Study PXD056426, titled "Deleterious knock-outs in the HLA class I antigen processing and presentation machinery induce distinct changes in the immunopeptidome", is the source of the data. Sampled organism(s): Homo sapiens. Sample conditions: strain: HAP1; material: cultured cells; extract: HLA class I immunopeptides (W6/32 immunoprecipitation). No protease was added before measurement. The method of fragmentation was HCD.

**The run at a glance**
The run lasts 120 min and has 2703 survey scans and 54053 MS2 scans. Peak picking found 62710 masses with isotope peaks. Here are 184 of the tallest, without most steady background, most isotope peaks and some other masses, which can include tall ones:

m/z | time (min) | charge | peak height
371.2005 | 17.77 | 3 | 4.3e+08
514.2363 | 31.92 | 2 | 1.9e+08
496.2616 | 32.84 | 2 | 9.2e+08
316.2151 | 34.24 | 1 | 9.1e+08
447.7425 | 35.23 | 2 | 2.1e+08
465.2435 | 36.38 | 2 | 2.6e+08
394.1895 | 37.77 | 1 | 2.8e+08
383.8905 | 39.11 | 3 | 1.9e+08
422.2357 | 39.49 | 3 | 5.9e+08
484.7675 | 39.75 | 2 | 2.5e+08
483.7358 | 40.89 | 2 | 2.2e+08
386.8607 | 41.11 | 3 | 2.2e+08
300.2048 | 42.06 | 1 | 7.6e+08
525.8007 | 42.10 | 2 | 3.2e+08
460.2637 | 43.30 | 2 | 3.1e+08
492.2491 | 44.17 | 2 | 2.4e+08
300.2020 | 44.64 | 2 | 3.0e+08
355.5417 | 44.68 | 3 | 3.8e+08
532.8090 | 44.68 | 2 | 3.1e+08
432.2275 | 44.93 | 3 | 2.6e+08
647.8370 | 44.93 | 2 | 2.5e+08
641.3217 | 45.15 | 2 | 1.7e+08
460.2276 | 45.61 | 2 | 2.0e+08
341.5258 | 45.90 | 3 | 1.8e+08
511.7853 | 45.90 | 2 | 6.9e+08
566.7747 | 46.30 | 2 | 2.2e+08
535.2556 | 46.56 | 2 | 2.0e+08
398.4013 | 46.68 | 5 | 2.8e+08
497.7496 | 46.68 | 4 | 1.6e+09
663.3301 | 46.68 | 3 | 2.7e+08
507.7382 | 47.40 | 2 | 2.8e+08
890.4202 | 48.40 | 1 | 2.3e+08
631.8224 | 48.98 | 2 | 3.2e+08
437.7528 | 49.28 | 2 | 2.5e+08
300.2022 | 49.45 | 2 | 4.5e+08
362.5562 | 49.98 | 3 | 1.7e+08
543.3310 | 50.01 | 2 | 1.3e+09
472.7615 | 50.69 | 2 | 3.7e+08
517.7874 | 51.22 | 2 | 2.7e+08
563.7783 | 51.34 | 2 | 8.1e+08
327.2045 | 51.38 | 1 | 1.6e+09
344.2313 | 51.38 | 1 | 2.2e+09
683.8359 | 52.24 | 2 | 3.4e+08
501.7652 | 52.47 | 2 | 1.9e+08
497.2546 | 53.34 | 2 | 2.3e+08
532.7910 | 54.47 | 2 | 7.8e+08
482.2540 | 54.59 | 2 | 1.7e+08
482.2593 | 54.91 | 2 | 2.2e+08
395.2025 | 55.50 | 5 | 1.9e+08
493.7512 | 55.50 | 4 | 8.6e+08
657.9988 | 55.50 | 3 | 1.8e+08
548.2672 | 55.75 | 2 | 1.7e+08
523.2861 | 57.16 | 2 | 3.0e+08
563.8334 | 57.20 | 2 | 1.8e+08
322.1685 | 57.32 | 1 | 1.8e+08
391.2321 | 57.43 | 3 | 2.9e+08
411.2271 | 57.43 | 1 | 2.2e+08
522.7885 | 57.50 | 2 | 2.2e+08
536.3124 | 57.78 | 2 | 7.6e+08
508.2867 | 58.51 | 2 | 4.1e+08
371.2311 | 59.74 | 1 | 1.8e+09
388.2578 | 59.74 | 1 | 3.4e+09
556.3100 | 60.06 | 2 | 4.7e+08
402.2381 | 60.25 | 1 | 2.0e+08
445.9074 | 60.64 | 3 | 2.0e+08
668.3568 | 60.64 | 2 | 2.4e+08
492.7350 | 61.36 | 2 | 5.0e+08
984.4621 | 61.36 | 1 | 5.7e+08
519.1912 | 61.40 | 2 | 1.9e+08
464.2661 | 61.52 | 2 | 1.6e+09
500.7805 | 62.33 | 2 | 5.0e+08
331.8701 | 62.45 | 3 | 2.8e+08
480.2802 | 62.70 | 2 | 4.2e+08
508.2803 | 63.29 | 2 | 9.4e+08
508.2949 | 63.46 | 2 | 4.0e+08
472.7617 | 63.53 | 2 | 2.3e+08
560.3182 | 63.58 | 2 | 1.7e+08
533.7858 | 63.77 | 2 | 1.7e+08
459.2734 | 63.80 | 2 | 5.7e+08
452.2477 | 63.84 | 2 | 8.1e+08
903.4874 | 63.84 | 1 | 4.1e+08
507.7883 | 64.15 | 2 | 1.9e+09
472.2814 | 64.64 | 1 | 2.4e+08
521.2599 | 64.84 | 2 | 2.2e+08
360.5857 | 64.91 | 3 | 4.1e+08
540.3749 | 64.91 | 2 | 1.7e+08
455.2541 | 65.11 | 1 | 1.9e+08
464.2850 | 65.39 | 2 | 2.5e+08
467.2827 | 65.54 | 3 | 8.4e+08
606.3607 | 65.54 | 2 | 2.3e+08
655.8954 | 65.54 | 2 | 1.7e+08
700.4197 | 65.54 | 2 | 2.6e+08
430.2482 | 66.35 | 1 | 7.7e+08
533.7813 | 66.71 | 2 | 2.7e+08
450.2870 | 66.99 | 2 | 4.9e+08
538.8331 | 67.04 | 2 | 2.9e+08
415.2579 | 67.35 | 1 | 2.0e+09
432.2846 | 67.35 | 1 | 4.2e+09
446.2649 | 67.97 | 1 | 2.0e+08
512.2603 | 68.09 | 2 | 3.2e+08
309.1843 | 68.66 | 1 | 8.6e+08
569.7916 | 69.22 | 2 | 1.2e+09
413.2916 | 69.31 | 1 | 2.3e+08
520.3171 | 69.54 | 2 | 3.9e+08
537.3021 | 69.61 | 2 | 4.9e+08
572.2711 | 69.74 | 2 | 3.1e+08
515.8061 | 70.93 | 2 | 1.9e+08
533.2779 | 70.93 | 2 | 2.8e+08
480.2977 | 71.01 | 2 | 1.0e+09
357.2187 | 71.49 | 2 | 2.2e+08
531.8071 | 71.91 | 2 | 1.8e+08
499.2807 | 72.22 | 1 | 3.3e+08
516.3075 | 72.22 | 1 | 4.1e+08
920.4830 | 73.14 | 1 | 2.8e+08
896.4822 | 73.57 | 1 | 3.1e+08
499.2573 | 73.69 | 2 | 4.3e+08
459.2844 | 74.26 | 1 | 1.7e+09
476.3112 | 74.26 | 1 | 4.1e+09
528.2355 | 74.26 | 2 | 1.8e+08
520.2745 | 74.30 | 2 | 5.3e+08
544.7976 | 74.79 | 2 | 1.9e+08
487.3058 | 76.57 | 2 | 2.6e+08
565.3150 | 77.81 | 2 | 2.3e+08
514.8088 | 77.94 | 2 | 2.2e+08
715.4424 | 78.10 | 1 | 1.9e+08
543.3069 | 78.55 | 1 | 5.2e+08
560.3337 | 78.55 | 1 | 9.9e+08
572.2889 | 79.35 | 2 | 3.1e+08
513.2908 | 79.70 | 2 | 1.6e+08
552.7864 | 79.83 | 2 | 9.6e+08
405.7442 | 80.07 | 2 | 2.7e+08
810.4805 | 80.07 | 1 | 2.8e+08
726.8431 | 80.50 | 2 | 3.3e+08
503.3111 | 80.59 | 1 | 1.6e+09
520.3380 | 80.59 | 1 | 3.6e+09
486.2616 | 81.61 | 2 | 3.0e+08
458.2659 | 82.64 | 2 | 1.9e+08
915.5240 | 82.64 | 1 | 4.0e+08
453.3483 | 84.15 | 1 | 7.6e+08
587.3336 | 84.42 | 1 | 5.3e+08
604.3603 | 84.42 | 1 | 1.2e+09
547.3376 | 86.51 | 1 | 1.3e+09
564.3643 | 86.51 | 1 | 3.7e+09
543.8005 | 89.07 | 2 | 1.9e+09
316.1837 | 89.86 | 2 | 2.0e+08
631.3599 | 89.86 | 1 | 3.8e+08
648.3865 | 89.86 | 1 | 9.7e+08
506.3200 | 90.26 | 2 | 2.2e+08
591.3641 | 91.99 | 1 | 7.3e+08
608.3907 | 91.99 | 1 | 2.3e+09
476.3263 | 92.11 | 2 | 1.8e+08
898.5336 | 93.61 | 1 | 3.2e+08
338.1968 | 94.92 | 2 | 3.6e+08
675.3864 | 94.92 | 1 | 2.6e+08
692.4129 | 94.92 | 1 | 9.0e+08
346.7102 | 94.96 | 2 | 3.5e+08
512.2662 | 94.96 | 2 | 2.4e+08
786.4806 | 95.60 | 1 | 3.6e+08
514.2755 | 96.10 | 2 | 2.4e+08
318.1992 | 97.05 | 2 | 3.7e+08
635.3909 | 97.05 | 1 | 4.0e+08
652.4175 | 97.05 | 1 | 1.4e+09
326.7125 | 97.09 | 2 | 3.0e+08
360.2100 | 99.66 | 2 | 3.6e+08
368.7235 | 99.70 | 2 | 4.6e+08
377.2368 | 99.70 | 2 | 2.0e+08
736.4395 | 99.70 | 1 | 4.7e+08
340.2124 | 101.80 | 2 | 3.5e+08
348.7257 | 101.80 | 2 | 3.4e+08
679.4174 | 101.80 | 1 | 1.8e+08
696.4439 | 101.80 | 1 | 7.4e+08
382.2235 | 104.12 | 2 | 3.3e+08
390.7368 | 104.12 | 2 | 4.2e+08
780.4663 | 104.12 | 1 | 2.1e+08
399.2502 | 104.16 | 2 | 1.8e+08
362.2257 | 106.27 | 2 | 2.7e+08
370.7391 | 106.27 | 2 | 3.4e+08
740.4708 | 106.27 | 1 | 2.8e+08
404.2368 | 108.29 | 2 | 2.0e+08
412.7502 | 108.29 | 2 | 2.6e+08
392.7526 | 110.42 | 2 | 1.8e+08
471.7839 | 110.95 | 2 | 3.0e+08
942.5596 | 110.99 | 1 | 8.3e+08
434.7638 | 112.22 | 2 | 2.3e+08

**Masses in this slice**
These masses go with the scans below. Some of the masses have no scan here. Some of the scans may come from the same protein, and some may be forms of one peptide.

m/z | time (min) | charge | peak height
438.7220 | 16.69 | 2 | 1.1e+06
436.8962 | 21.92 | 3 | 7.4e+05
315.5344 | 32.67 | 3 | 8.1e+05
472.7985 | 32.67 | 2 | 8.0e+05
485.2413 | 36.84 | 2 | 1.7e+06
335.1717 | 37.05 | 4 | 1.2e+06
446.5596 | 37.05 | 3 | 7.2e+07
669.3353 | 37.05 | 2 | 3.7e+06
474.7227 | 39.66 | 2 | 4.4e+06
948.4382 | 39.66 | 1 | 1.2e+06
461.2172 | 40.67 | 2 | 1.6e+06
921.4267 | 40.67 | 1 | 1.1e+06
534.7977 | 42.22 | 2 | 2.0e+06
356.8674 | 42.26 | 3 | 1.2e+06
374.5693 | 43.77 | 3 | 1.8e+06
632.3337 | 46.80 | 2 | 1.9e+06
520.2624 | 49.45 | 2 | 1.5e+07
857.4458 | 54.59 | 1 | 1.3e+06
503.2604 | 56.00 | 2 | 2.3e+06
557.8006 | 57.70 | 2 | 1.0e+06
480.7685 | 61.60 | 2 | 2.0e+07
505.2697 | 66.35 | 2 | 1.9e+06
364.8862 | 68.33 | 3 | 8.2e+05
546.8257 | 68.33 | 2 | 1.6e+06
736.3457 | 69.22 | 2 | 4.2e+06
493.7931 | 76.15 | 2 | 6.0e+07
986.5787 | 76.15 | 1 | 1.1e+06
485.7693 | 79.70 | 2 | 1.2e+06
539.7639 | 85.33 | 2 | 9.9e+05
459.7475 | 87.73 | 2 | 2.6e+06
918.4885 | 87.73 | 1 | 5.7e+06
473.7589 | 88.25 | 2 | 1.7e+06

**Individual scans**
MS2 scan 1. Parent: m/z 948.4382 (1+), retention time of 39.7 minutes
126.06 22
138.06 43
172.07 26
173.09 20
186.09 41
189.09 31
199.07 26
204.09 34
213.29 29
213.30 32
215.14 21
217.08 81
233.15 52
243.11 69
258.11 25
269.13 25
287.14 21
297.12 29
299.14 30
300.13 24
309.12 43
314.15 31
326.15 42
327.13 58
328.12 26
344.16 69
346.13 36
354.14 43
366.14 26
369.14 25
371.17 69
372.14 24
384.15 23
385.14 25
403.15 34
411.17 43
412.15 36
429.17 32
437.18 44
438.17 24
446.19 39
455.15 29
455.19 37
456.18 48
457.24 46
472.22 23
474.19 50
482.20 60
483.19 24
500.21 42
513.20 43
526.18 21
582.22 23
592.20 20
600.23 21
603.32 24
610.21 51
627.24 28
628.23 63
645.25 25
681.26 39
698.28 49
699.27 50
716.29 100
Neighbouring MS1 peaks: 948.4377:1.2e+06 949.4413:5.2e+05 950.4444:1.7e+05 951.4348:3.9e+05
First choice: SEEGAGNATL
Probability: 99%
Alternatives: none found
Source protein: Insulin-like growth factor-binding protein 3 receptor (TMEM219, Q86XT9)
Fragment matches: 233.15 is y2 | 603.32 is y7 | 217.08 is b2 | 346.13 is b3 | 403.15 is b4 | 474.19 is b5 | 645.25 is b7 | 716.29 is b8 | 215.14 is y2-H2O | 457.24 is y5-H2O | 456.18 is b5-H2O | 513.20 is b6-H2O | 627.24 is b7-H2O | 628.23 is b7-NH3 | 698.28 is b8-H2O | 699.27 is b8-NH3 | 189.09 is a2 | 446.19 is a5 | 186.09 is internal GAG | 243.11 is internal AGN | 258.11 is internal EGA | 269.13 is internal NAT-H2O | 287.14 is internal NAT | 300.13 is internal GAGN | 314.15 is internal AGNA | 344.16 is internal GNAT

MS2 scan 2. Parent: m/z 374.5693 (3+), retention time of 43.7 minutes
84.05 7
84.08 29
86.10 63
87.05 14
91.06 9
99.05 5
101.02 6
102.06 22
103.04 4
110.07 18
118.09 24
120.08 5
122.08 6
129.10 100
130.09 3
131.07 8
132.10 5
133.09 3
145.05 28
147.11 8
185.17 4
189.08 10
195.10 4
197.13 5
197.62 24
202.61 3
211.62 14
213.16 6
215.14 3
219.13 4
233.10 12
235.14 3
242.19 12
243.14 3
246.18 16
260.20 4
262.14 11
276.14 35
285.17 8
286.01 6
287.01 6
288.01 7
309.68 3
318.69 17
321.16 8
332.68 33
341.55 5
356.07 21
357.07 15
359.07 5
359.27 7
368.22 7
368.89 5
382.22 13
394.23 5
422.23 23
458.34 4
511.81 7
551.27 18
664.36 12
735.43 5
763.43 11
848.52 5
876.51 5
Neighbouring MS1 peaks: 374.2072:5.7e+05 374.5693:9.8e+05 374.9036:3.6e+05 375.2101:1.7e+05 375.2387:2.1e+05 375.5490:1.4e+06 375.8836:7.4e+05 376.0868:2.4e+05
First choice: RQHEIVLKV
Probability: 99%
Alternatives: none found
Source protein: Nuclear pore complex protein Nup133 (NUP133, Q8WUM0)
Fragment matches: 118.09 is y1 | 246.18 is y2 | 359.27 is y3 | 458.34 is y4 | 285.17 is b2 | 422.23 is b3 | 211.62 is b3²⁺ | 551.27 is b4 | 276.14 is b4²⁺ | 664.36 is b5 | 332.68 is b5²⁺ | 763.43 is b6 | 382.22 is b6²⁺ | 876.51 is b7 | 202.61 is b3-H2O²⁺ | 394.23 is a3 | 735.43 is a6 | 848.52 is a7 | 368.89 is precursor-NH3³⁺ | 84.05 is imm E-H2O | 84.08 is imm K-NH3 | 86.10 is imm L/I | 102.06 is imm E | 110.07 is imm H

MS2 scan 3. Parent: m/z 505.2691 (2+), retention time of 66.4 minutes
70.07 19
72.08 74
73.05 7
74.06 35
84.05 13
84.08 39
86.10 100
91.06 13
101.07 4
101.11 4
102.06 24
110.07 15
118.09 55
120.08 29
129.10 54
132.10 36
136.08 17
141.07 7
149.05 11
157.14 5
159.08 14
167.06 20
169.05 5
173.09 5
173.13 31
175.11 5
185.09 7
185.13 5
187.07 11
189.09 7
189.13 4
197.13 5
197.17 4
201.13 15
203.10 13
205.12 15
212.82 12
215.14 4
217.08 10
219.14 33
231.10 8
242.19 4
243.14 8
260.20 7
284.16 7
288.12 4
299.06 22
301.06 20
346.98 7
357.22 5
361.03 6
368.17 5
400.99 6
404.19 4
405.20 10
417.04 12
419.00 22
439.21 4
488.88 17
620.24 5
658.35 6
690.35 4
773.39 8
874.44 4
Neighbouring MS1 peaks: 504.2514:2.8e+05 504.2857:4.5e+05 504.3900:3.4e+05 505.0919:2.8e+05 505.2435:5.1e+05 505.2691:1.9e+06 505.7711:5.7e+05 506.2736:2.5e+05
First choice: KLDFGETTV
Probability: 99%
Alternatives: none found
Source protein: Mitogen-activated protein kinase kinase kinase 5 (MAP3K5, Q99683)
Fragment matches: 118.09 is y1 | 219.14 is y2 | 242.19 is b2 | 357.22 is b3 | 690.35 is b6 | 201.13 is y2-H2O | 773.39 is b7-H2O | 874.44 is b8-H2O | 101.11 is a1 | 288.12 is internal GET | 72.08 is imm V | 74.06 is imm T | 84.05 is imm E-H2O | 84.08 is imm K-NH3 | 86.10 is imm L/I | 102.06 is imm E | 120.08 is imm F

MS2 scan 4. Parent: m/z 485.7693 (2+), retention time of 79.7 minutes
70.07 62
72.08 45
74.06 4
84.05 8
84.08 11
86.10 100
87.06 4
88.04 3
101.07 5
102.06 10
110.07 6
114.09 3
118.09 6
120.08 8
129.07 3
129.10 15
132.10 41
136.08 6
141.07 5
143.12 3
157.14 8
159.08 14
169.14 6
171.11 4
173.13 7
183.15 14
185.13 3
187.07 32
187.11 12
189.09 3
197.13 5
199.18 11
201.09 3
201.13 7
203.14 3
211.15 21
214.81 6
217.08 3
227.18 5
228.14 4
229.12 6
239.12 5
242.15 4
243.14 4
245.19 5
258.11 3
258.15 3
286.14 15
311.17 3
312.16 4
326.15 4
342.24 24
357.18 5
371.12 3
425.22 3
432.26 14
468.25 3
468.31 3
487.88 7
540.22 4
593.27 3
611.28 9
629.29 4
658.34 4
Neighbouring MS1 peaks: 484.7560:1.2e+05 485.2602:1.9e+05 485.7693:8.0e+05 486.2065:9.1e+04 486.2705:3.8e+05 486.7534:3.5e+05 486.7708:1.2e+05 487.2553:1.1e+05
First choice: GEVAGGGTPLL
Probability: 99%
Alternatives: none found
Source protein: Protein fem-1 homolog A (FEM1A, Q9BSK4)
Fragment matches: 132.10 is y1 | 245.19 is y2 | 342.24 is y3 | 187.07 is b2 | 286.14 is b3 | 357.18 is b4 | 629.29 is b8 | 114.09 is y1-H2O | 227.18 is y2-H2O | 611.28 is b8-H2O | 159.08 is a2 | 258.15 is a3 | 101.07 is internal AG-CO | 129.07 is internal AG | 143.12 is internal VA-CO | 171.11 is internal VA | 183.15 is internal PL-CO | 201.13 is internal EV-CO | 211.15 is internal PL | 228.14 is internal VAG | 229.12 is internal EV | 70.07 is imm P | 72.08 is imm V | 74.06 is imm T | 84.05 is imm E-H2O | 86.10 is imm L/I | 102.06 is imm E

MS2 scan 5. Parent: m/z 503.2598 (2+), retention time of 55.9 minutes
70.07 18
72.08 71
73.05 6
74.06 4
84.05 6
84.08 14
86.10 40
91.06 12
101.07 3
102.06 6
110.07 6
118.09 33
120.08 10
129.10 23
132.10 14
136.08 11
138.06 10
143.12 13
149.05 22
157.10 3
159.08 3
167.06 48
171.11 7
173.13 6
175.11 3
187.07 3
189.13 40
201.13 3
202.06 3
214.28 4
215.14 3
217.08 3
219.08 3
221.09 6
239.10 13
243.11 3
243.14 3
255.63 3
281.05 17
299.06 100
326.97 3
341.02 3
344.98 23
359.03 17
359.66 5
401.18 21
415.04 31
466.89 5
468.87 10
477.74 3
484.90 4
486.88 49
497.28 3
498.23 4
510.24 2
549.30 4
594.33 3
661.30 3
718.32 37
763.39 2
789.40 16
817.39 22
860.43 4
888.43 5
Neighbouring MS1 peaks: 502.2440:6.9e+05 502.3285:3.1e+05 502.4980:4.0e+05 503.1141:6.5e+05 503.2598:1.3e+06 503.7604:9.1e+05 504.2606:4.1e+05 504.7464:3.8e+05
First choice: REDPYGVAV
Probability: 99%
Alternatives: none found
Source protein: Putative divalent cation/proton antiporter TMEM165 (TMEM165, Q9HC07)
Fragment matches: 118.09 is y1 | 189.13 is y2 | 401.18 is b3 | 498.23 is b4 | 661.30 is b5 | 718.32 is b6 | 359.66 is b6²⁺ | 817.39 is b7 | 888.43 is b8 | 171.11 is y2-H2O | 789.40 is a7 | 860.43 is a8 | 70.07 is imm P | 72.08 is imm V | 84.05 is imm E-H2O | 102.06 is imm E | 136.08 is imm Y

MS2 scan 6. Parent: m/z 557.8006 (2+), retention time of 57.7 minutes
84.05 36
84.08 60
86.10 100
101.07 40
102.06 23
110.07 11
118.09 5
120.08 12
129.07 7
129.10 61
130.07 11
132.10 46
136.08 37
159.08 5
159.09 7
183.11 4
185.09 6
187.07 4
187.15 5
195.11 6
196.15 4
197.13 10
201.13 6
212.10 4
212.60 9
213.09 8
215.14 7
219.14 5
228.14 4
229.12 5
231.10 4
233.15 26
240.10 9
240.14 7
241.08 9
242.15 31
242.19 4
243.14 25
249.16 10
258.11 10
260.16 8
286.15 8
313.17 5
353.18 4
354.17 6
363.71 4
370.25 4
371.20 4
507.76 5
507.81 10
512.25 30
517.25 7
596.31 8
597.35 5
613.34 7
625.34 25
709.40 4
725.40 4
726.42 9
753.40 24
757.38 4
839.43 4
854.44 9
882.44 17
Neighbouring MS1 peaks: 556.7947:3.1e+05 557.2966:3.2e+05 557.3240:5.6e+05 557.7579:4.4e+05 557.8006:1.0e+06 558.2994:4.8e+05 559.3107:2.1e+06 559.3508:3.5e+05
First choice: REPEIQETL
Probability: 90%
Alternatives: none found
Source protein: Syntaxin-binding protein 5 (STXBP5, Q5T5C0)
Fragment matches: 132.10 is y1 | 233.15 is y2 | 286.15 is b2 | 512.25 is b4 | 625.34 is b5 | 313.17 is b5²⁺ | 753.40 is b6 | 882.44 is b7 | 215.14 is y2-H2O | 597.35 is a5 | 725.40 is a6 | 854.44 is a7 | 353.18 is internal EIQ-H2O | 371.20 is internal EIQ | 84.05 is imm E-H2O | 86.10 is imm L/I | 101.07 is imm Q | 102.06 is imm E

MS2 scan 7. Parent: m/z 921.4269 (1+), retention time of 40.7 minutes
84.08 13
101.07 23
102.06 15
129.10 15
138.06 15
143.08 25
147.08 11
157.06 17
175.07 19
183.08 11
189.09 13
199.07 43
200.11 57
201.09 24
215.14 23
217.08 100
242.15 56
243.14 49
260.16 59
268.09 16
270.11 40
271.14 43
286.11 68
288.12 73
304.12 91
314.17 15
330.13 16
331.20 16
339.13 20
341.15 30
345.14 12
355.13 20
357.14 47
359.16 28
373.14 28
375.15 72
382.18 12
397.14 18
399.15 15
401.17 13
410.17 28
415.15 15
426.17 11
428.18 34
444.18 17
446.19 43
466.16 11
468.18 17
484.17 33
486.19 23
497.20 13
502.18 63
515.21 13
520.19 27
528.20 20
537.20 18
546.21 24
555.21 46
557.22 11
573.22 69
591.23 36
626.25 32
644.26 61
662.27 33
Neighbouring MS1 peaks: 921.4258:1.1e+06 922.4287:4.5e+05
First choice: SESSEAAQL
Probability: 99%
Alternatives: none found
Source protein: Wings apart-like protein homolog (WAPL, Q7Z5K2)
Fragment matches: 260.16 is y2 | 331.20 is y3 | 217.08 is b2 | 304.12 is b3 | 520.19 is b5 | 591.23 is b6 | 662.27 is b7 | 242.15 is y2-H2O | 373.14 is b4-H2O | 502.18 is b5-H2O | 573.22 is b6-H2O | 644.26 is b7-H2O | 189.09 is a2 | 270.11 is internal SEA-H2O | 271.14 is internal AAQ | 288.12 is internal SEA | 359.16 is internal SEAA | 375.15 is internal SSEA | 101.07 is imm Q | 102.06 is imm E

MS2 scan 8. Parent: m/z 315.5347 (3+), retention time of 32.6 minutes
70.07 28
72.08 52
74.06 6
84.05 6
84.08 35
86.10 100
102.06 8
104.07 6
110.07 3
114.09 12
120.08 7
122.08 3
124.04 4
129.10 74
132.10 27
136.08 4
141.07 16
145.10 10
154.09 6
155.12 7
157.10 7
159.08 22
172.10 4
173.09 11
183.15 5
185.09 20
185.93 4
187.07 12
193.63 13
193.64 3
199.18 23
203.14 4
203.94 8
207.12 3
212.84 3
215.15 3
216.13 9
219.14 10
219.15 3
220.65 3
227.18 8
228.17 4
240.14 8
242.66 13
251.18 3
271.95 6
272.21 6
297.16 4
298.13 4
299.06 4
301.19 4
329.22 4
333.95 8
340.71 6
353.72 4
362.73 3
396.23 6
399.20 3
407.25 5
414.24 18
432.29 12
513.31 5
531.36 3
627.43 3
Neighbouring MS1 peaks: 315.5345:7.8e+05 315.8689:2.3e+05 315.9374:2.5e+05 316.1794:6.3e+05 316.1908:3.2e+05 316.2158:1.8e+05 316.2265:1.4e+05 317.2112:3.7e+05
First choice: GEKVVKTAL
Probability: 99%
Alternatives: none found
Source protein: Peroxisomal multifunctional enzyme type 2 (HSD17B4, P51659)
Fragment matches: 132.10 is y1 | 203.14 is y2 | 432.29 is y4 | 531.36 is y5 | 187.07 is b2 | 414.24 is b4 | 513.31 is b5 | 407.25 is b8²⁺ | 114.09 is y1-H2O | 297.16 is b3-H2O | 396.23 is b4-H2O | 362.73 is b7-H2O²⁺ | 159.08 is a2 | 301.19 is internal KTA | 329.22 is internal VKT | 72.08 is imm V | 74.06 is imm T | 84.05 is imm E-H2O | 84.08 is imm K-NH3 | 86.10 is imm L/I | 102.06 is imm E

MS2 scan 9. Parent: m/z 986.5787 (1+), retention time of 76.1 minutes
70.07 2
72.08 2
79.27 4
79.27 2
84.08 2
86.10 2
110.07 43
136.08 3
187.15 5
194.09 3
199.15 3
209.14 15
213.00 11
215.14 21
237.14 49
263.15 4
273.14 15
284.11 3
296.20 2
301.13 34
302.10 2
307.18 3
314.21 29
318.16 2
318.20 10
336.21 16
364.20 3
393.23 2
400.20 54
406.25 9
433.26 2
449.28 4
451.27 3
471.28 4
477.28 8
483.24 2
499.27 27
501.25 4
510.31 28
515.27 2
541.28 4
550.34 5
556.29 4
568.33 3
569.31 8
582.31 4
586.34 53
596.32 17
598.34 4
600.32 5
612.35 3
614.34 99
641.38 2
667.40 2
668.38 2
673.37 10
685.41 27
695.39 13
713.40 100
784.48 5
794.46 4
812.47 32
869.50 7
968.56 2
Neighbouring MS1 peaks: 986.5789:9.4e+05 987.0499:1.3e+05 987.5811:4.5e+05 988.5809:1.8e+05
First choice: TLVYHVVGV
Probability: 99%
Alternatives: none found
Source protein: Splicing factor 3B subunit 3 (SF3B3, Q15393)
Fragment matches: 510.31 is y5 | 673.37 is y6 | 215.14 is b2 | 314.21 is b3 | 477.28 is b4 | 614.34 is b5 | 713.40 is b6 | 812.47 is b7 | 869.50 is b8 | 596.32 is b5-H2O | 695.39 is b6-H2O | 794.46 is b7-H2O | 187.15 is a2 | 449.28 is a4 | 586.34 is a5 | 685.41 is a6 | 784.48 is a7 | 968.56 is precursor-H2O | 199.15 is internal VV | 209.14 is internal HV-CO | 237.14 is internal HV | 273.14 is internal YH-CO | 301.13 is internal YH | 336.21 is internal HVV | 393.23 is internal HVVG | 400.20 is internal VYH | 499.27 is internal VYHV | 72.08 is imm V | 86.10 is imm L/I | 110.07 is imm H | 136.08 is imm Y

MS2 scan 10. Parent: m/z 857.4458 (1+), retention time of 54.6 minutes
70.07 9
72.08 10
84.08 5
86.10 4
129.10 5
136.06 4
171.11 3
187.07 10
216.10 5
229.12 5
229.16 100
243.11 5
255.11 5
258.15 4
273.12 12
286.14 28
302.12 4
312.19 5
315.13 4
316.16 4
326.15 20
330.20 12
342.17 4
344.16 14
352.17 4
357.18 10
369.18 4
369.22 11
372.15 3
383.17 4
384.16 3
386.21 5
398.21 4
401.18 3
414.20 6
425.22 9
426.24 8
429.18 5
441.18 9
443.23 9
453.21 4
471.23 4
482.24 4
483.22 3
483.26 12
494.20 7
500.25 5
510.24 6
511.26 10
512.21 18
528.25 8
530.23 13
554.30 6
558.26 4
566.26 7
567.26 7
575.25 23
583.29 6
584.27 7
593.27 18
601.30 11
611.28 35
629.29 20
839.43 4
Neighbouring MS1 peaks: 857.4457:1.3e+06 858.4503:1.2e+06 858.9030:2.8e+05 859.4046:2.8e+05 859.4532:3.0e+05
Compared with scan 4, the neutral mass is about 113.09 Da lighter. Recurring here: scan 4's b2, b3, b4 and b8. Moved by the same mass: that scan's y3 to 229.16 (y2 here).
First choice: GEVAGGGTPL
Probability: 99%
Alternatives: none found
Source protein: Protein fem-1 homolog A (FEM1A, Q9BSK4)
Fragment matches: 229.16 is y2 | 330.20 is y3 | 187.07 is b2 | 286.14 is b3 | 357.18 is b4 | 414.20 is b5 | 471.23 is b6 | 528.25 is b7 | 629.29 is b8 | 312.19 is y3-H2O | 369.22 is y4-H2O | 426.24 is y5-H2O | 483.26 is y6-H2O | 554.30 is y7-H2O | 453.21 is b6-H2O | 510.24 is b7-H2O | 611.28 is b8-H2O | 258.15 is a3 | 386.21 is a5 | 443.23 is a6 | 500.25 is a7 | 601.30 is a8 | 839.43 is precursor-H2O | 171.11 is internal VA | 216.10 is internal GGT | 229.12 is internal EV | 243.11 is internal AGGG | 273.12 is internal GGGT | 70.07 is imm P | 72.08 is imm V | 86.10 is imm L/I

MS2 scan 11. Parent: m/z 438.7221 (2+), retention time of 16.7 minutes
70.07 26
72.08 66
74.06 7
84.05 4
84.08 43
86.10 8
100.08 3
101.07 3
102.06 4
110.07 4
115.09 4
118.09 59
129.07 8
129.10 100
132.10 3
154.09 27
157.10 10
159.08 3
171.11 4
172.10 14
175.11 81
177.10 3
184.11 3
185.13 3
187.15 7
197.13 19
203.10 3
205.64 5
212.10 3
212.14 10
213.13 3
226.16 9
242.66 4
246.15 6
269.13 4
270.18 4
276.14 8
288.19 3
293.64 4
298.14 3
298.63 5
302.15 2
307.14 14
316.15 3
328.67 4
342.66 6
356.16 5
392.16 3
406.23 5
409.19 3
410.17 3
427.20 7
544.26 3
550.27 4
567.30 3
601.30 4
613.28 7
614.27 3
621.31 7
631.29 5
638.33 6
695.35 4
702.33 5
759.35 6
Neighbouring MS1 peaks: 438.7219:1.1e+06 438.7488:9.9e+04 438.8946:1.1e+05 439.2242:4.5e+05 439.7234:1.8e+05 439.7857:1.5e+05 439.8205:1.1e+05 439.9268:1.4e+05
First choice: KM(+15.99)PNGSAGV
Probability: 99%
Alternatives: none found
Source protein: Heat shock 70 kDa protein 4L (HSPA4L, O95757)
Fragment matches: 118.09 is y1 | 175.11 is y2 | 246.15 is y3 | 601.30 is y7 | 276.14 is b2 | 544.26 is b5 | 631.29 is b6 | 316.15 is b6²⁺ | 702.33 is b7 | 759.35 is b8 | 100.08 is y1-H2O | 157.10 is y2-H2O | 212.14 is b2-CH4SO | 567.30 is b6-CH4SO | 613.28 is b6-H2O | 307.14 is b6-H2O²⁺ | 638.33 is b7-CH4SO | 342.66 is b7-H2O²⁺ | 695.35 is b8-CH4SO | 101.07 is internal AG-CO | 129.07 is internal AG | 159.08 is internal SA | 184.11 is internal PN-CO | 212.10 is internal PN | 269.13 is internal PNG | 356.16 is internal PNGS | 427.20 is internal PNGSA | 70.07 is imm P | 72.08 is imm V | 84.08 is imm K-NH3 | 614.27 is b6-H2O+i

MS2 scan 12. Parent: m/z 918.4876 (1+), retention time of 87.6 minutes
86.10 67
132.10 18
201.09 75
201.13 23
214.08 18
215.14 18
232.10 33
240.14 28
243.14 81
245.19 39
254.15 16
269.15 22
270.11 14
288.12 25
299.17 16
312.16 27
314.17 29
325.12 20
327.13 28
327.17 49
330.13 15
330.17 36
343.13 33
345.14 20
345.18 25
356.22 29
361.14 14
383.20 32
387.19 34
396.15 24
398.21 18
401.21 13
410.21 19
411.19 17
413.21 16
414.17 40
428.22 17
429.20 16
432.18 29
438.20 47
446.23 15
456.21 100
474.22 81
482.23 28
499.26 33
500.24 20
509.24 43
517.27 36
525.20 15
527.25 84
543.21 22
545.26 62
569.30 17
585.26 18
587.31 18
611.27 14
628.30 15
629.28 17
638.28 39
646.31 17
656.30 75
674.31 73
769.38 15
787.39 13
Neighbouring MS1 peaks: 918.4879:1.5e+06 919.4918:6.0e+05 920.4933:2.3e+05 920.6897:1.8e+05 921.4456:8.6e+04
First choice: AESGSLEIL
Probability: 99%
Alternatives: none found
Source protein: Protein fem-1 homolog A (FEM1A, Q9BSK4)
Fragment matches: 132.10 is y1 | 245.19 is y2 | 201.09 is b2 | 288.12 is b3 | 345.14 is b4 | 432.18 is b5 | 545.26 is b6 | 674.31 is b7 | 787.39 is b8 | 356.22 is y3-H2O | 327.13 is b4-H2O | 414.17 is b5-H2O | 527.25 is b6-H2O | 656.30 is b7-H2O | 769.38 is b8-H2O | 517.27 is a6 | 646.31 is a7 | 214.08 is internal SGS-H2O | 232.10 is internal SGS | 312.16 is internal SLE-H2O | 330.17 is internal SLE | 345.18 is internal SGSL | 361.14 is internal ESGS | 387.19 is internal GSLE | 86.10 is imm L/I

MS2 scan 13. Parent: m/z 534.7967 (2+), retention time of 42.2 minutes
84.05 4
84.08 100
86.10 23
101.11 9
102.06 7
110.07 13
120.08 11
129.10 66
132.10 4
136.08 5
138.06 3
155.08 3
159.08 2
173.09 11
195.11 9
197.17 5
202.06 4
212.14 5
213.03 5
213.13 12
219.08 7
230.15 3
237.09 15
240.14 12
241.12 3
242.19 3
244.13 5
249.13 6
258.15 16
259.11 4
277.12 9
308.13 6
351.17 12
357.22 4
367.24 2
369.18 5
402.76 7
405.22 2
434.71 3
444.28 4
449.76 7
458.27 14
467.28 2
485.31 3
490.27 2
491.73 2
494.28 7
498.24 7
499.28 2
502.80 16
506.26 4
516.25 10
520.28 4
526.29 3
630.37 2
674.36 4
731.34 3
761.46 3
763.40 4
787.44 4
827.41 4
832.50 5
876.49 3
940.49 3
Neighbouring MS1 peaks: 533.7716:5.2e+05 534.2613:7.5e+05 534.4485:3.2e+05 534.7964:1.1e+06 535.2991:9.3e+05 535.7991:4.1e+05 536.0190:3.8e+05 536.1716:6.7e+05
First choice: KLDKYIAM(+15.99)A
Probability: 99%
Alternatives: none found
Source protein: REST corepressor 2 (RCOR2, Q8IZ40)
Fragment matches: 237.09 is y2 | 308.13 is y3 | 827.41 is y7 | 940.49 is y8 | 242.19 is b2 | 357.22 is b3 | 485.31 is b4 | 761.46 is b6 | 832.50 is b7 | 490.27 is b8²⁺ | 173.09 is y2-CH4SO | 219.08 is y2-H2O | 244.13 is y3-CH4SO | 520.28 is y5-CH4SO | 763.40 is y7-CH4SO | 876.49 is y8-CH4SO | 630.37 is b5-H2O | 101.11 is a1 | 502.80 is precursor-CH4SO²⁺ | 526.29 is precursor-NH3²⁺ | 84.08 is imm K-NH3 | 86.10 is imm L/I | 136.08 is imm Y

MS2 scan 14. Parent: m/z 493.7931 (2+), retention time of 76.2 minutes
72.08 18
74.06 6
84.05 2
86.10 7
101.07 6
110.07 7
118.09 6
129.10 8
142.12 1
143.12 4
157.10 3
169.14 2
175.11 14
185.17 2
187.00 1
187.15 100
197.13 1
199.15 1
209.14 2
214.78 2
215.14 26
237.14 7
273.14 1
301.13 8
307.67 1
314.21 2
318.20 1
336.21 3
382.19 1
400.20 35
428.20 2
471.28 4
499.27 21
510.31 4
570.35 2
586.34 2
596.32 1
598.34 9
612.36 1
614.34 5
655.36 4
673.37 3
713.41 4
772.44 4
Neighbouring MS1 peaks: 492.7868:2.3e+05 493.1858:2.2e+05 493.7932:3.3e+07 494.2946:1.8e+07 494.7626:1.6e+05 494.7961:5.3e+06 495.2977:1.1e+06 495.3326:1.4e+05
The same neutral mass as scan 9, in a different charge state and at about the same time. The peaks in common include scan 9's b2, b3, b5, b6, y5 and y6.
First choice: TLVYHVVGV
Probability: 99%
Alternatives: none found
Source protein: Splicing factor 3B subunit 3 (SF3B3, Q15393)
Fragment matches: 118.09 is y1 | 175.11 is y2 | 510.31 is y5 | 673.37 is y6 | 772.44 is y7 | 215.14 is b2 | 314.21 is b3 | 614.34 is b5 | 307.67 is b5²⁺ | 713.41 is b6 | 157.10 is y2-H2O | 197.13 is b2-H2O | 596.32 is b5-H2O | 74.06 is a1 | 187.15 is a2 | 586.34 is a5 | 199.15 is internal VV | 209.14 is internal HV-CO | 237.14 is internal HV | 273.14 is internal YH-CO | 301.13 is internal YH | 336.21 is internal HVV | 400.20 is internal VYH | 499.27 is internal VYHV | 72.08 is imm V | 86.10 is imm L/I | 110.07 is imm H

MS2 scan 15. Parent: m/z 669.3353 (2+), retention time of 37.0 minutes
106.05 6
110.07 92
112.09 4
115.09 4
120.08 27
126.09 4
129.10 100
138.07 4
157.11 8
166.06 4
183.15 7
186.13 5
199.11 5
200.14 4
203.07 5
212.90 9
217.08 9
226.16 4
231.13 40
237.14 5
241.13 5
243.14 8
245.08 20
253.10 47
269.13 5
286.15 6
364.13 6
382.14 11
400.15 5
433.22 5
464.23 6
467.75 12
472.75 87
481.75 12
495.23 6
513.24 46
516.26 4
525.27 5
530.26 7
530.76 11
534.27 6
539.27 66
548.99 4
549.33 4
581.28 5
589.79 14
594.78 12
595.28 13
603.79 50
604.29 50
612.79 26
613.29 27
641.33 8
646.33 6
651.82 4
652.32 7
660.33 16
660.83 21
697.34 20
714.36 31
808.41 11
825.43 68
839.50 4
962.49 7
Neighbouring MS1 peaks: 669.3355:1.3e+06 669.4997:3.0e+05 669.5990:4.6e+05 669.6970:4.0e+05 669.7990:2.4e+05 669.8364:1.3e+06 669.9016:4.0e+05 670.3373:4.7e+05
First choice: REFTYKHDEL
Probability: 99%
Alternatives: none found
Source protein: Peptidyl-prolyl cis-trans isomerase FKBP14 (FKBP14, Q9NWM8)
Fragment matches: 513.24 is y4 | 641.33 is y5 | 286.15 is b2 | 433.22 is b3 | 534.27 is b4 | 697.34 is b5 | 825.43 is b6 | 962.49 is b7 | 481.75 is b7²⁺ | 539.27 is b8²⁺ | 603.79 is b9²⁺ | 243.14 is y2-H2O | 495.23 is y4-H2O | 269.13 is b2-NH3 | 516.26 is b4-H2O | 808.41 is b6-NH3 | 472.75 is b7-H2O²⁺ | 530.26 is b8-H2O²⁺ | 594.78 is b9-H2O²⁺ | 660.33 is precursor-H2O²⁺ | 217.08 is internal DE-CO | 245.08 is internal DE | 253.10 is internal HD | 364.13 is internal HDE-H2O | 382.14 is internal HDE | 110.07 is imm H | 112.09 is imm R-NH3 | 120.08 is imm F | 595.28 is b9-H2O²⁺+i | 604.29 is b9²⁺+i | 660.83 is precursor-H2O²⁺+i

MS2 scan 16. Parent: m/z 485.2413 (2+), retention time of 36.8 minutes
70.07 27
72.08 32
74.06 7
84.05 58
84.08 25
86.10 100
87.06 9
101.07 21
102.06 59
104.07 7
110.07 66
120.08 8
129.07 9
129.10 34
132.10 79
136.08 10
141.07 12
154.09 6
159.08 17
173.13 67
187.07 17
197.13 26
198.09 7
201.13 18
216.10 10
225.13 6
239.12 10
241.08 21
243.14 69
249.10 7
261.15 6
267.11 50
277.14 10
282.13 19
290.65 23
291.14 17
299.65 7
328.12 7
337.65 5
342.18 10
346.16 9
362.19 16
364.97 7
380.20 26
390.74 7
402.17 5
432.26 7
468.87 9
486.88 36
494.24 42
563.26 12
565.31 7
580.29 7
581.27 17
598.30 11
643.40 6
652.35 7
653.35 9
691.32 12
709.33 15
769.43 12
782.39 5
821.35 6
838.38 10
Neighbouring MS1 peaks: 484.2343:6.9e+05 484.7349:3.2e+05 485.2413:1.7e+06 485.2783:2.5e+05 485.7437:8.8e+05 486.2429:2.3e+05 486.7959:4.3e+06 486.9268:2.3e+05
First choice: HEINSQEL
Probability: 99%
Alternatives: none found
Source protein: Nuclear pore complex protein Nup133 (NUP133, Q8WUM0)
Fragment matches: 132.10 is y1 | 261.15 is y2 | 267.11 is b2 | 380.20 is b3 | 494.24 is b4 | 581.27 is b5 | 291.14 is b5²⁺ | 709.33 is b6 | 838.38 is b7 | 243.14 is y2-H2O | 249.10 is b2-H2O | 362.19 is b3-H2O | 563.26 is b5-H2O | 282.13 is b5-H2O²⁺ | 691.32 is b6-H2O | 346.16 is b6-H2O²⁺ | 821.35 is b7-NH3 | 239.12 is a2 | 198.09 is internal SQ-H2O | 216.10 is internal SQ | 84.05 is imm E-H2O | 86.10 is imm L/I | 87.06 is imm N | 101.07 is imm Q | 102.06 is imm E | 110.07 is imm H

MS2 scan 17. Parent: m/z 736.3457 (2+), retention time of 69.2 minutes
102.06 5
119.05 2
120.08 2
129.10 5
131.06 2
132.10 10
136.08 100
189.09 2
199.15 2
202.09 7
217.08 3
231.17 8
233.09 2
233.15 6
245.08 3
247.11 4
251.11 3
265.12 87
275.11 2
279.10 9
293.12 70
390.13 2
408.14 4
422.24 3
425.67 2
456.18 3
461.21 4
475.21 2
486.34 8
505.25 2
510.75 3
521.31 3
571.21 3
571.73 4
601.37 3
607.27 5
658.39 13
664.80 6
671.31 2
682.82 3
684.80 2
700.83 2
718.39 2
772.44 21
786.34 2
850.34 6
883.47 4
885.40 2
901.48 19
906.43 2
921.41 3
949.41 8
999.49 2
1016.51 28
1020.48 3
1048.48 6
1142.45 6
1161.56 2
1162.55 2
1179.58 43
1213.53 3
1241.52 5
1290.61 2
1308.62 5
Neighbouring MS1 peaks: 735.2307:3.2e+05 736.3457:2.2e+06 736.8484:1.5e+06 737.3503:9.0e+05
First choice: YEYDENGDRVVL
Probability: 99%
Alternatives: none found
Source protein: Mitogen-activated protein kinase kinase kinase 5 (MAP3K5, Q99683)
Fragment matches: 132.10 is y1 | 231.17 is y2 | 486.34 is y4 | 601.37 is y5 | 658.39 is y6 | 772.44 is y7 | 901.48 is y8 | 1016.51 is y9 | 1179.58 is y10 | 1308.62 is y11 | 293.12 is b2 | 456.18 is b3 | 571.21 is b4 | 1142.45 is b9 | 571.73 is b9²⁺ | 1241.52 is b10 | 883.47 is y8-H2O | 999.49 is y9-NH3 | 1161.56 is y10-H2O | 1162.55 is y10-NH3 | 1290.61 is y11-H2O | 275.11 is b2-H2O | 265.12 is a2 | 1213.53 is a10 | 199.15 is internal VV | 217.08 is internal DE-CO | 245.08 is internal DE | 251.11 is internal YD-CO | 279.10 is internal YD | 390.13 is internal EYD-H2O | 408.14 is internal EYD | 102.06 is imm E | 136.08 is imm Y

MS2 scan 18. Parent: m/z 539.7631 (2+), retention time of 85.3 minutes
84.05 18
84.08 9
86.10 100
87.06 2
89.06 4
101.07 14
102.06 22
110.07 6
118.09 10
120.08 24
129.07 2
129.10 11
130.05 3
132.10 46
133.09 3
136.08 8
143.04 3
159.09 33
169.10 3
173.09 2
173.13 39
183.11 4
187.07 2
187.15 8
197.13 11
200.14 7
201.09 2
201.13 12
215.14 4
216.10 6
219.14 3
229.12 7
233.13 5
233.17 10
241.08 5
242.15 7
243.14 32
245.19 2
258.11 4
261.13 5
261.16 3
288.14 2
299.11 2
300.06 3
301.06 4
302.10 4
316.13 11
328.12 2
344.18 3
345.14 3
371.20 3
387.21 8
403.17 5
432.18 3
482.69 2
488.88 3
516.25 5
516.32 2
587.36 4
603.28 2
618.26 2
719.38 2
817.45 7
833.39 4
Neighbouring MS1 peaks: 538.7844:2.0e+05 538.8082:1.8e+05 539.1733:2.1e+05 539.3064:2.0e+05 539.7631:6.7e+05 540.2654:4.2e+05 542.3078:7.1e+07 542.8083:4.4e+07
First choice: SLWESSQEL
Probability: 99%
Alternatives: none found
Source protein: Cohesin subunit SA-1 (STAG1, Q8WVM7)
Fragment matches: 132.10 is y1 | 201.13 is b2 | 387.21 is b3 | 516.25 is b4 | 603.28 is b5 | 243.14 is y2-H2O | 371.20 is y3-H2O | 183.11 is b2-H2O | 173.13 is a2 | 216.10 is internal SQ | 258.11 is internal QE | 288.14 is internal WE-CO | 316.13 is internal WE | 345.14 is internal SQE | 403.17 is internal WES | 432.18 is internal ESSQ | 84.05 is imm E-H2O | 86.10 is imm L/I | 101.07 is imm Q | 102.06 is imm E | 159.09 is imm W

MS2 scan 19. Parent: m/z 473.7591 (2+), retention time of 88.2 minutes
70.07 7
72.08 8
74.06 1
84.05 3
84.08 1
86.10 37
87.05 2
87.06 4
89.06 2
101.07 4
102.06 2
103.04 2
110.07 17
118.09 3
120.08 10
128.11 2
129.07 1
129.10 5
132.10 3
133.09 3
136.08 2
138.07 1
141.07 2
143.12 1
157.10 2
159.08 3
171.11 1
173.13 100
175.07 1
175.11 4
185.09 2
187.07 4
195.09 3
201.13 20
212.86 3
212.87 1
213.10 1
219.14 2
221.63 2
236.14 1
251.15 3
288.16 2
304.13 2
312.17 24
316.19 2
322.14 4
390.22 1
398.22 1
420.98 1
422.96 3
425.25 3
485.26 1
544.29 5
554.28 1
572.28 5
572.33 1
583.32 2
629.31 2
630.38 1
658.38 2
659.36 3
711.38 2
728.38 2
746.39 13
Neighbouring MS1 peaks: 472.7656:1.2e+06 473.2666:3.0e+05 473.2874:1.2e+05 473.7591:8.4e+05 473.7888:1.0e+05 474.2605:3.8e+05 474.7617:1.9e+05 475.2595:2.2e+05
First choice: SLSSFLHGV
Probability: 99%
Alternatives: none found
Source protein: Alsin (ALS2, Q96Q42)
Fragment matches: 118.09 is y1 | 175.11 is y2 | 312.17 is y3 | 425.25 is y4 | 572.33 is y5 | 659.36 is y6 | 746.39 is y7 | 201.13 is b2 | 288.16 is b3 | 157.10 is y2-H2O | 728.38 is y7-H2O | 173.13 is a2 | 175.07 is internal SS | 195.09 is internal HG | 251.15 is internal LH | 304.13 is internal SSF-H2O | 322.14 is internal SSF | 398.22 is internal FLH | 485.26 is internal SFLH | 72.08 is imm V | 86.10 is imm L/I | 110.07 is imm H | 120.08 is imm F

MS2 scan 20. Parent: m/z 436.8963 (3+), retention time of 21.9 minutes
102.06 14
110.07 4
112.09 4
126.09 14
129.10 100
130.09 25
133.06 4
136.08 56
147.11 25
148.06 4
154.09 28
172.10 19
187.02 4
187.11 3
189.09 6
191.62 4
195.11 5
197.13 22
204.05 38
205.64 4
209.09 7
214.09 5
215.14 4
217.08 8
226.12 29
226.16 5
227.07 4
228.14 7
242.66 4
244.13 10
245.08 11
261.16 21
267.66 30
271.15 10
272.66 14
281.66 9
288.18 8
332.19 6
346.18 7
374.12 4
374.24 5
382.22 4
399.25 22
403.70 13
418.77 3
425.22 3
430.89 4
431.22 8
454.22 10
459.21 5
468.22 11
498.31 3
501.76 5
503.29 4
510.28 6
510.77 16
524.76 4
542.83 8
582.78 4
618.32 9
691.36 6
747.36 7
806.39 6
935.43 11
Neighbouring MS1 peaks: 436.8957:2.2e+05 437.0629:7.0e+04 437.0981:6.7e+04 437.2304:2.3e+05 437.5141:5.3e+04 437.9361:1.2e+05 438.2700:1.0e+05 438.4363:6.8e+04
First choice: RNKYEDEINK
Probability: 99%
Alternatives: none found
Source protein: Keratin, type II cytoskeletal 1 (KRT1, P04264) (or a close relative), a common contaminant
Fragment matches: 147.11 is y1 | 261.16 is y2 | 374.24 is y3 | 503.29 is y4 | 618.32 is y5 | 747.36 is y6 | 271.15 is b2 | 399.25 is b3 | 281.66 is b4²⁺ | 691.36 is b5 | 346.18 is b5²⁺ | 806.39 is b6 | 403.70 is b6²⁺ | 935.43 is b7 | 468.22 is b7²⁺ | 524.76 is b8²⁺ | 129.10 is y1-H2O | 130.09 is y1-NH3 | 244.13 is y2-NH3 | 382.22 is b3-NH3 | 191.62 is b3-NH3²⁺ | 272.66 is b4-H2O²⁺ | 459.21 is b7-H2O²⁺ | 430.89 is precursor-H2O³⁺ | 431.22 is precursor-NH3³⁺ | 217.08 is internal ED-CO | 227.07 is internal ED-H2O | 228.14 is internal IN | 245.08 is internal ED | 374.12 is internal EDE | 102.06 is imm E | 112.09 is imm R-NH3

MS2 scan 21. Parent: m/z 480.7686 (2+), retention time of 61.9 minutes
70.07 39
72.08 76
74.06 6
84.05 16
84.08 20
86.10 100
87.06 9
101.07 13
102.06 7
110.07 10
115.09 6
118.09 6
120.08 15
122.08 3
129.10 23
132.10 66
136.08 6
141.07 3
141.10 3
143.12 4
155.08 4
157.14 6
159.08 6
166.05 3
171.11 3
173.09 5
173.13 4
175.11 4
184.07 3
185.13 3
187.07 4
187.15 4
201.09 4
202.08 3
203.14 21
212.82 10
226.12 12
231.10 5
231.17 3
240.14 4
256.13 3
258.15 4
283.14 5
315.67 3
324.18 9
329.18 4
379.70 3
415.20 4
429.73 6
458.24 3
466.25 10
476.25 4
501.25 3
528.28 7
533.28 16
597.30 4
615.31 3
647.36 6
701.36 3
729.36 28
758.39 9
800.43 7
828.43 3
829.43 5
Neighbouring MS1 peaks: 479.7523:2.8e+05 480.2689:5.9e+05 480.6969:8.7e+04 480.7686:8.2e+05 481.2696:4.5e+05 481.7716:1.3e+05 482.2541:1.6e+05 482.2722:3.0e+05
First choice: KEAFGPQAL
Probability: 99%
Alternatives: none found
Source protein: Versican core protein (VCAN, P13611)
Fragment matches: 132.10 is y1 | 203.14 is y2 | 258.15 is b2 | 329.18 is b3 | 476.25 is b4 | 533.28 is b5 | 315.67 is b6²⁺ | 758.39 is b7 | 379.70 is b7²⁺ | 829.43 is b8 | 185.13 is y2-H2O | 615.31 is y6-NH3 | 240.14 is b2-H2O | 458.24 is b4-H2O | 155.08 is internal GP | 173.09 is internal EA-CO | 201.09 is internal EA | 226.12 is internal PQ | 283.14 is internal GPQ | 70.07 is imm P | 84.05 is imm E-H2O | 84.08 is imm K-NH3 | 86.10 is imm L/I | 101.07 is imm Q | 102.06 is imm E | 120.08 is imm F

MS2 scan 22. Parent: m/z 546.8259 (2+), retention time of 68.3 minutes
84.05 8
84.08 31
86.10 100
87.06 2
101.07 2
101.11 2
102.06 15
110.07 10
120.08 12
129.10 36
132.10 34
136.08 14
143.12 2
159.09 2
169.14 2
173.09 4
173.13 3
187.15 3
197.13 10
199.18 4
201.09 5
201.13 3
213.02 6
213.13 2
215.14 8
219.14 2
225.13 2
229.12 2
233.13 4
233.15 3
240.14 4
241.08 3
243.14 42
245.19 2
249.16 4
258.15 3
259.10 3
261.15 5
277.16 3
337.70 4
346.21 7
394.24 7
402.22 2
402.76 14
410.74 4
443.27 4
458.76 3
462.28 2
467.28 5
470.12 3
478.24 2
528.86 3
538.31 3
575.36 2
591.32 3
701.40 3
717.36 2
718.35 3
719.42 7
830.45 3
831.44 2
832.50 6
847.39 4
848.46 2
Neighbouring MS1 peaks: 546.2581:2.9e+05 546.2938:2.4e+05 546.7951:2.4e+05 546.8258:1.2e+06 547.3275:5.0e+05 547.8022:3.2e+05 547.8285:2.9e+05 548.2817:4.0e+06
First choice: KEGKYIIEL
Probability: 99%
Alternatives: none found
Source protein: Protein yippee-like 2 (YPEL2, Q96QA6) (or a close relative)
Fragment matches: 132.10 is y1 | 261.15 is y2 | 258.15 is b2 | 443.27 is b4 | 719.42 is b6 | 832.50 is b7 | 243.14 is y2-H2O | 240.14 is b2-H2O | 701.40 is b6-H2O | 101.11 is a1 | 538.31 is precursor-NH3²⁺ | 249.16 is internal YI-CO | 277.16 is internal YI | 462.28 is internal GKYI | 478.24 is internal EGKY | 84.05 is imm E-H2O | 84.08 is imm K-NH3 | 86.10 is imm L/I | 102.06 is imm E | 136.08 is imm Y

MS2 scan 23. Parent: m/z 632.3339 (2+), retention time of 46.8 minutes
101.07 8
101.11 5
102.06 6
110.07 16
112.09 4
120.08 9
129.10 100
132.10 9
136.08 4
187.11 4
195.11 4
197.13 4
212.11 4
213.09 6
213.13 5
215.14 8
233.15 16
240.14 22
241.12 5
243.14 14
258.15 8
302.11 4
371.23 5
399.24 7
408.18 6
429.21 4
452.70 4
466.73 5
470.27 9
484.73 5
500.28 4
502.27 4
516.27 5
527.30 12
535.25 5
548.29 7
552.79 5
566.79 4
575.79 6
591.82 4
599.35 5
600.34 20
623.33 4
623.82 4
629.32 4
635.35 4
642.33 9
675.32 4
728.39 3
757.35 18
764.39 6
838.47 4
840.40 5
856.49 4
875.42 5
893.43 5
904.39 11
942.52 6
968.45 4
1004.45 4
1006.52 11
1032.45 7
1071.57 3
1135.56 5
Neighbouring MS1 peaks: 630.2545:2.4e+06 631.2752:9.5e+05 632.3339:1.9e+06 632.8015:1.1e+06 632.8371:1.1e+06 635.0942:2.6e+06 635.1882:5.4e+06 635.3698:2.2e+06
First choice: KELEEKVM(+15.99)EL
Probability: 99%
Alternatives: none found
Source protein: Protein 4.1 (EPB41, P11171)
Fragment matches: 132.10 is y1 | 408.18 is y3 | 635.35 is y5 | 764.39 is y6 | 893.43 is y7 | 1006.52 is y8 | 1135.56 is y9 | 258.15 is b2 | 371.23 is b3 | 500.28 is b4 | 629.32 is b5 | 856.49 is b7 | 502.27 is b8²⁺ | 566.79 is b9²⁺ | 243.14 is y2-H2O | 875.42 is y7-H2O | 942.52 is y8-CH4SO | 1071.57 is y9-CH4SO | 240.14 is b2-H2O | 241.12 is b2-NH3 | 838.47 is b7-H2O | 101.11 is a1 | 600.34 is precursor-CH4SO²⁺ | 623.33 is precursor-H2O²⁺ | 623.82 is precursor-NH3²⁺ | 102.06 is imm E
Probably co-isolated: REIQDDM(+15.99)QTL, 2+, precursor 632.80. Ions: 233.15 is y2 | 399.24 is b3 | 527.30 is b4 | 642.33 is b5 | 757.35 is b6 | 904.39 is b7 | 1032.45 is b8

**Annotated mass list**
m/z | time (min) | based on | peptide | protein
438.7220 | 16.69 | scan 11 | KM(+15.99)PNGSAGV | HSPA4L
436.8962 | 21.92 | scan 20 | RNKYEDEINK | KRT1 (or a close relative), a contaminant
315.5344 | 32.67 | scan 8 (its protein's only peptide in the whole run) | GEKVVKTAL | HSD17B4 (rests on one peptide)
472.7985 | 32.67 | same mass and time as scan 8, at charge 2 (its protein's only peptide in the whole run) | GEKVVKTAL | HSD17B4 (rests on one peptide)
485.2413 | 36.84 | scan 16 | HEINSQEL | NUP133
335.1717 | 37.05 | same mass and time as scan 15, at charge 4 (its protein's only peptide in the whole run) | REFTYKHDEL | FKBP14 (rests on one peptide)
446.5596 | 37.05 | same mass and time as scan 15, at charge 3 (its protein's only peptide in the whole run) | REFTYKHDEL | FKBP14 (rests on one peptide)
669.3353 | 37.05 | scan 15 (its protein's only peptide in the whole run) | REFTYKHDEL | FKBP14 (rests on one peptide)
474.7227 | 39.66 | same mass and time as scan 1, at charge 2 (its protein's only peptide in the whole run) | SEEGAGNATL | TMEM219 (rests on one peptide)
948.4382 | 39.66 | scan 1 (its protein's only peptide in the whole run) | SEEGAGNATL | TMEM219 (rests on one peptide)
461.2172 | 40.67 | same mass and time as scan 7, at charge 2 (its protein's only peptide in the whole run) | SESSEAAQL | WAPL (rests on one peptide)
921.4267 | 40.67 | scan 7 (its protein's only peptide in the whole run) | SESSEAAQL | WAPL (rests on one peptide)
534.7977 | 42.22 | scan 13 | KLDKYIAM(+15.99)A | RCOR2
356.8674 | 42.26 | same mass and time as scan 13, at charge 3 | KLDKYIAM(+15.99)A | RCOR2
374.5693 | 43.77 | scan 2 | RQHEIVLKV | NUP133
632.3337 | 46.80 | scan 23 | KELEEKVM(+15.99)EL | EPB41
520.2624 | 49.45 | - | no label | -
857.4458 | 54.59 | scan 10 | GEVAGGGTPL | FEM1A
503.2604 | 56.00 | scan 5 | REDPYGVAV | TMEM165
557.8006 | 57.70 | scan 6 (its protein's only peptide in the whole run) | REPEIQETL | STXBP5 (rests on one peptide)
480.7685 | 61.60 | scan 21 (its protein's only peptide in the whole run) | KEAFGPQAL | VCAN (rests on one peptide)
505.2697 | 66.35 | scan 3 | KLDFGETTV | MAP3K5
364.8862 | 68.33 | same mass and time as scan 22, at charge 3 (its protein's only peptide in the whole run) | KEGKYIIEL | YPEL2 (or a close relative) (rests on one peptide)
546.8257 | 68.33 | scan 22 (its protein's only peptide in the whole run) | KEGKYIIEL | YPEL2 (or a close relative) (rests on one peptide)
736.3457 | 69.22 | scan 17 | YEYDENGDRVVL | MAP3K5
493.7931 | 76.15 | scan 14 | TLVYHVVGV | SF3B3
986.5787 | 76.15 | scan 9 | TLVYHVVGV | SF3B3
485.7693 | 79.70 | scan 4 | GEVAGGGTPLL | FEM1A
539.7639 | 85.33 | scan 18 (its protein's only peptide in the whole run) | SLWESSQEL | STAG1 (rests on one peptide)
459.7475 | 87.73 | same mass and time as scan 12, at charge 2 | AESGSLEIL | FEM1A
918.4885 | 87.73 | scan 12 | AESGSLEIL | FEM1A
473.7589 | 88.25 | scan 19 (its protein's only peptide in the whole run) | SLSSFLHGV | ALS2 (rests on one peptide)

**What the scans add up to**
- Scans 2 and 16: 2 peptides of Nuclear pore complex protein Nup133 (NUP133, Q8WUM0). These scans cover residues 780-788 and 939-946 of its 1156 residues.
- Scans 3 and 17: 2 peptides of Mitogen-activated protein kinase kinase kinase 5 (MAP3K5, Q99683). These scans cover residues 134-142 and 675-686 of its 1374 residues.
- Scans 4, 10 and 12: 3 peptides of Protein fem-1 homolog A (FEM1A, Q9BSK4). These scans cover residues 36-46 and 191-199 of its 669 residues.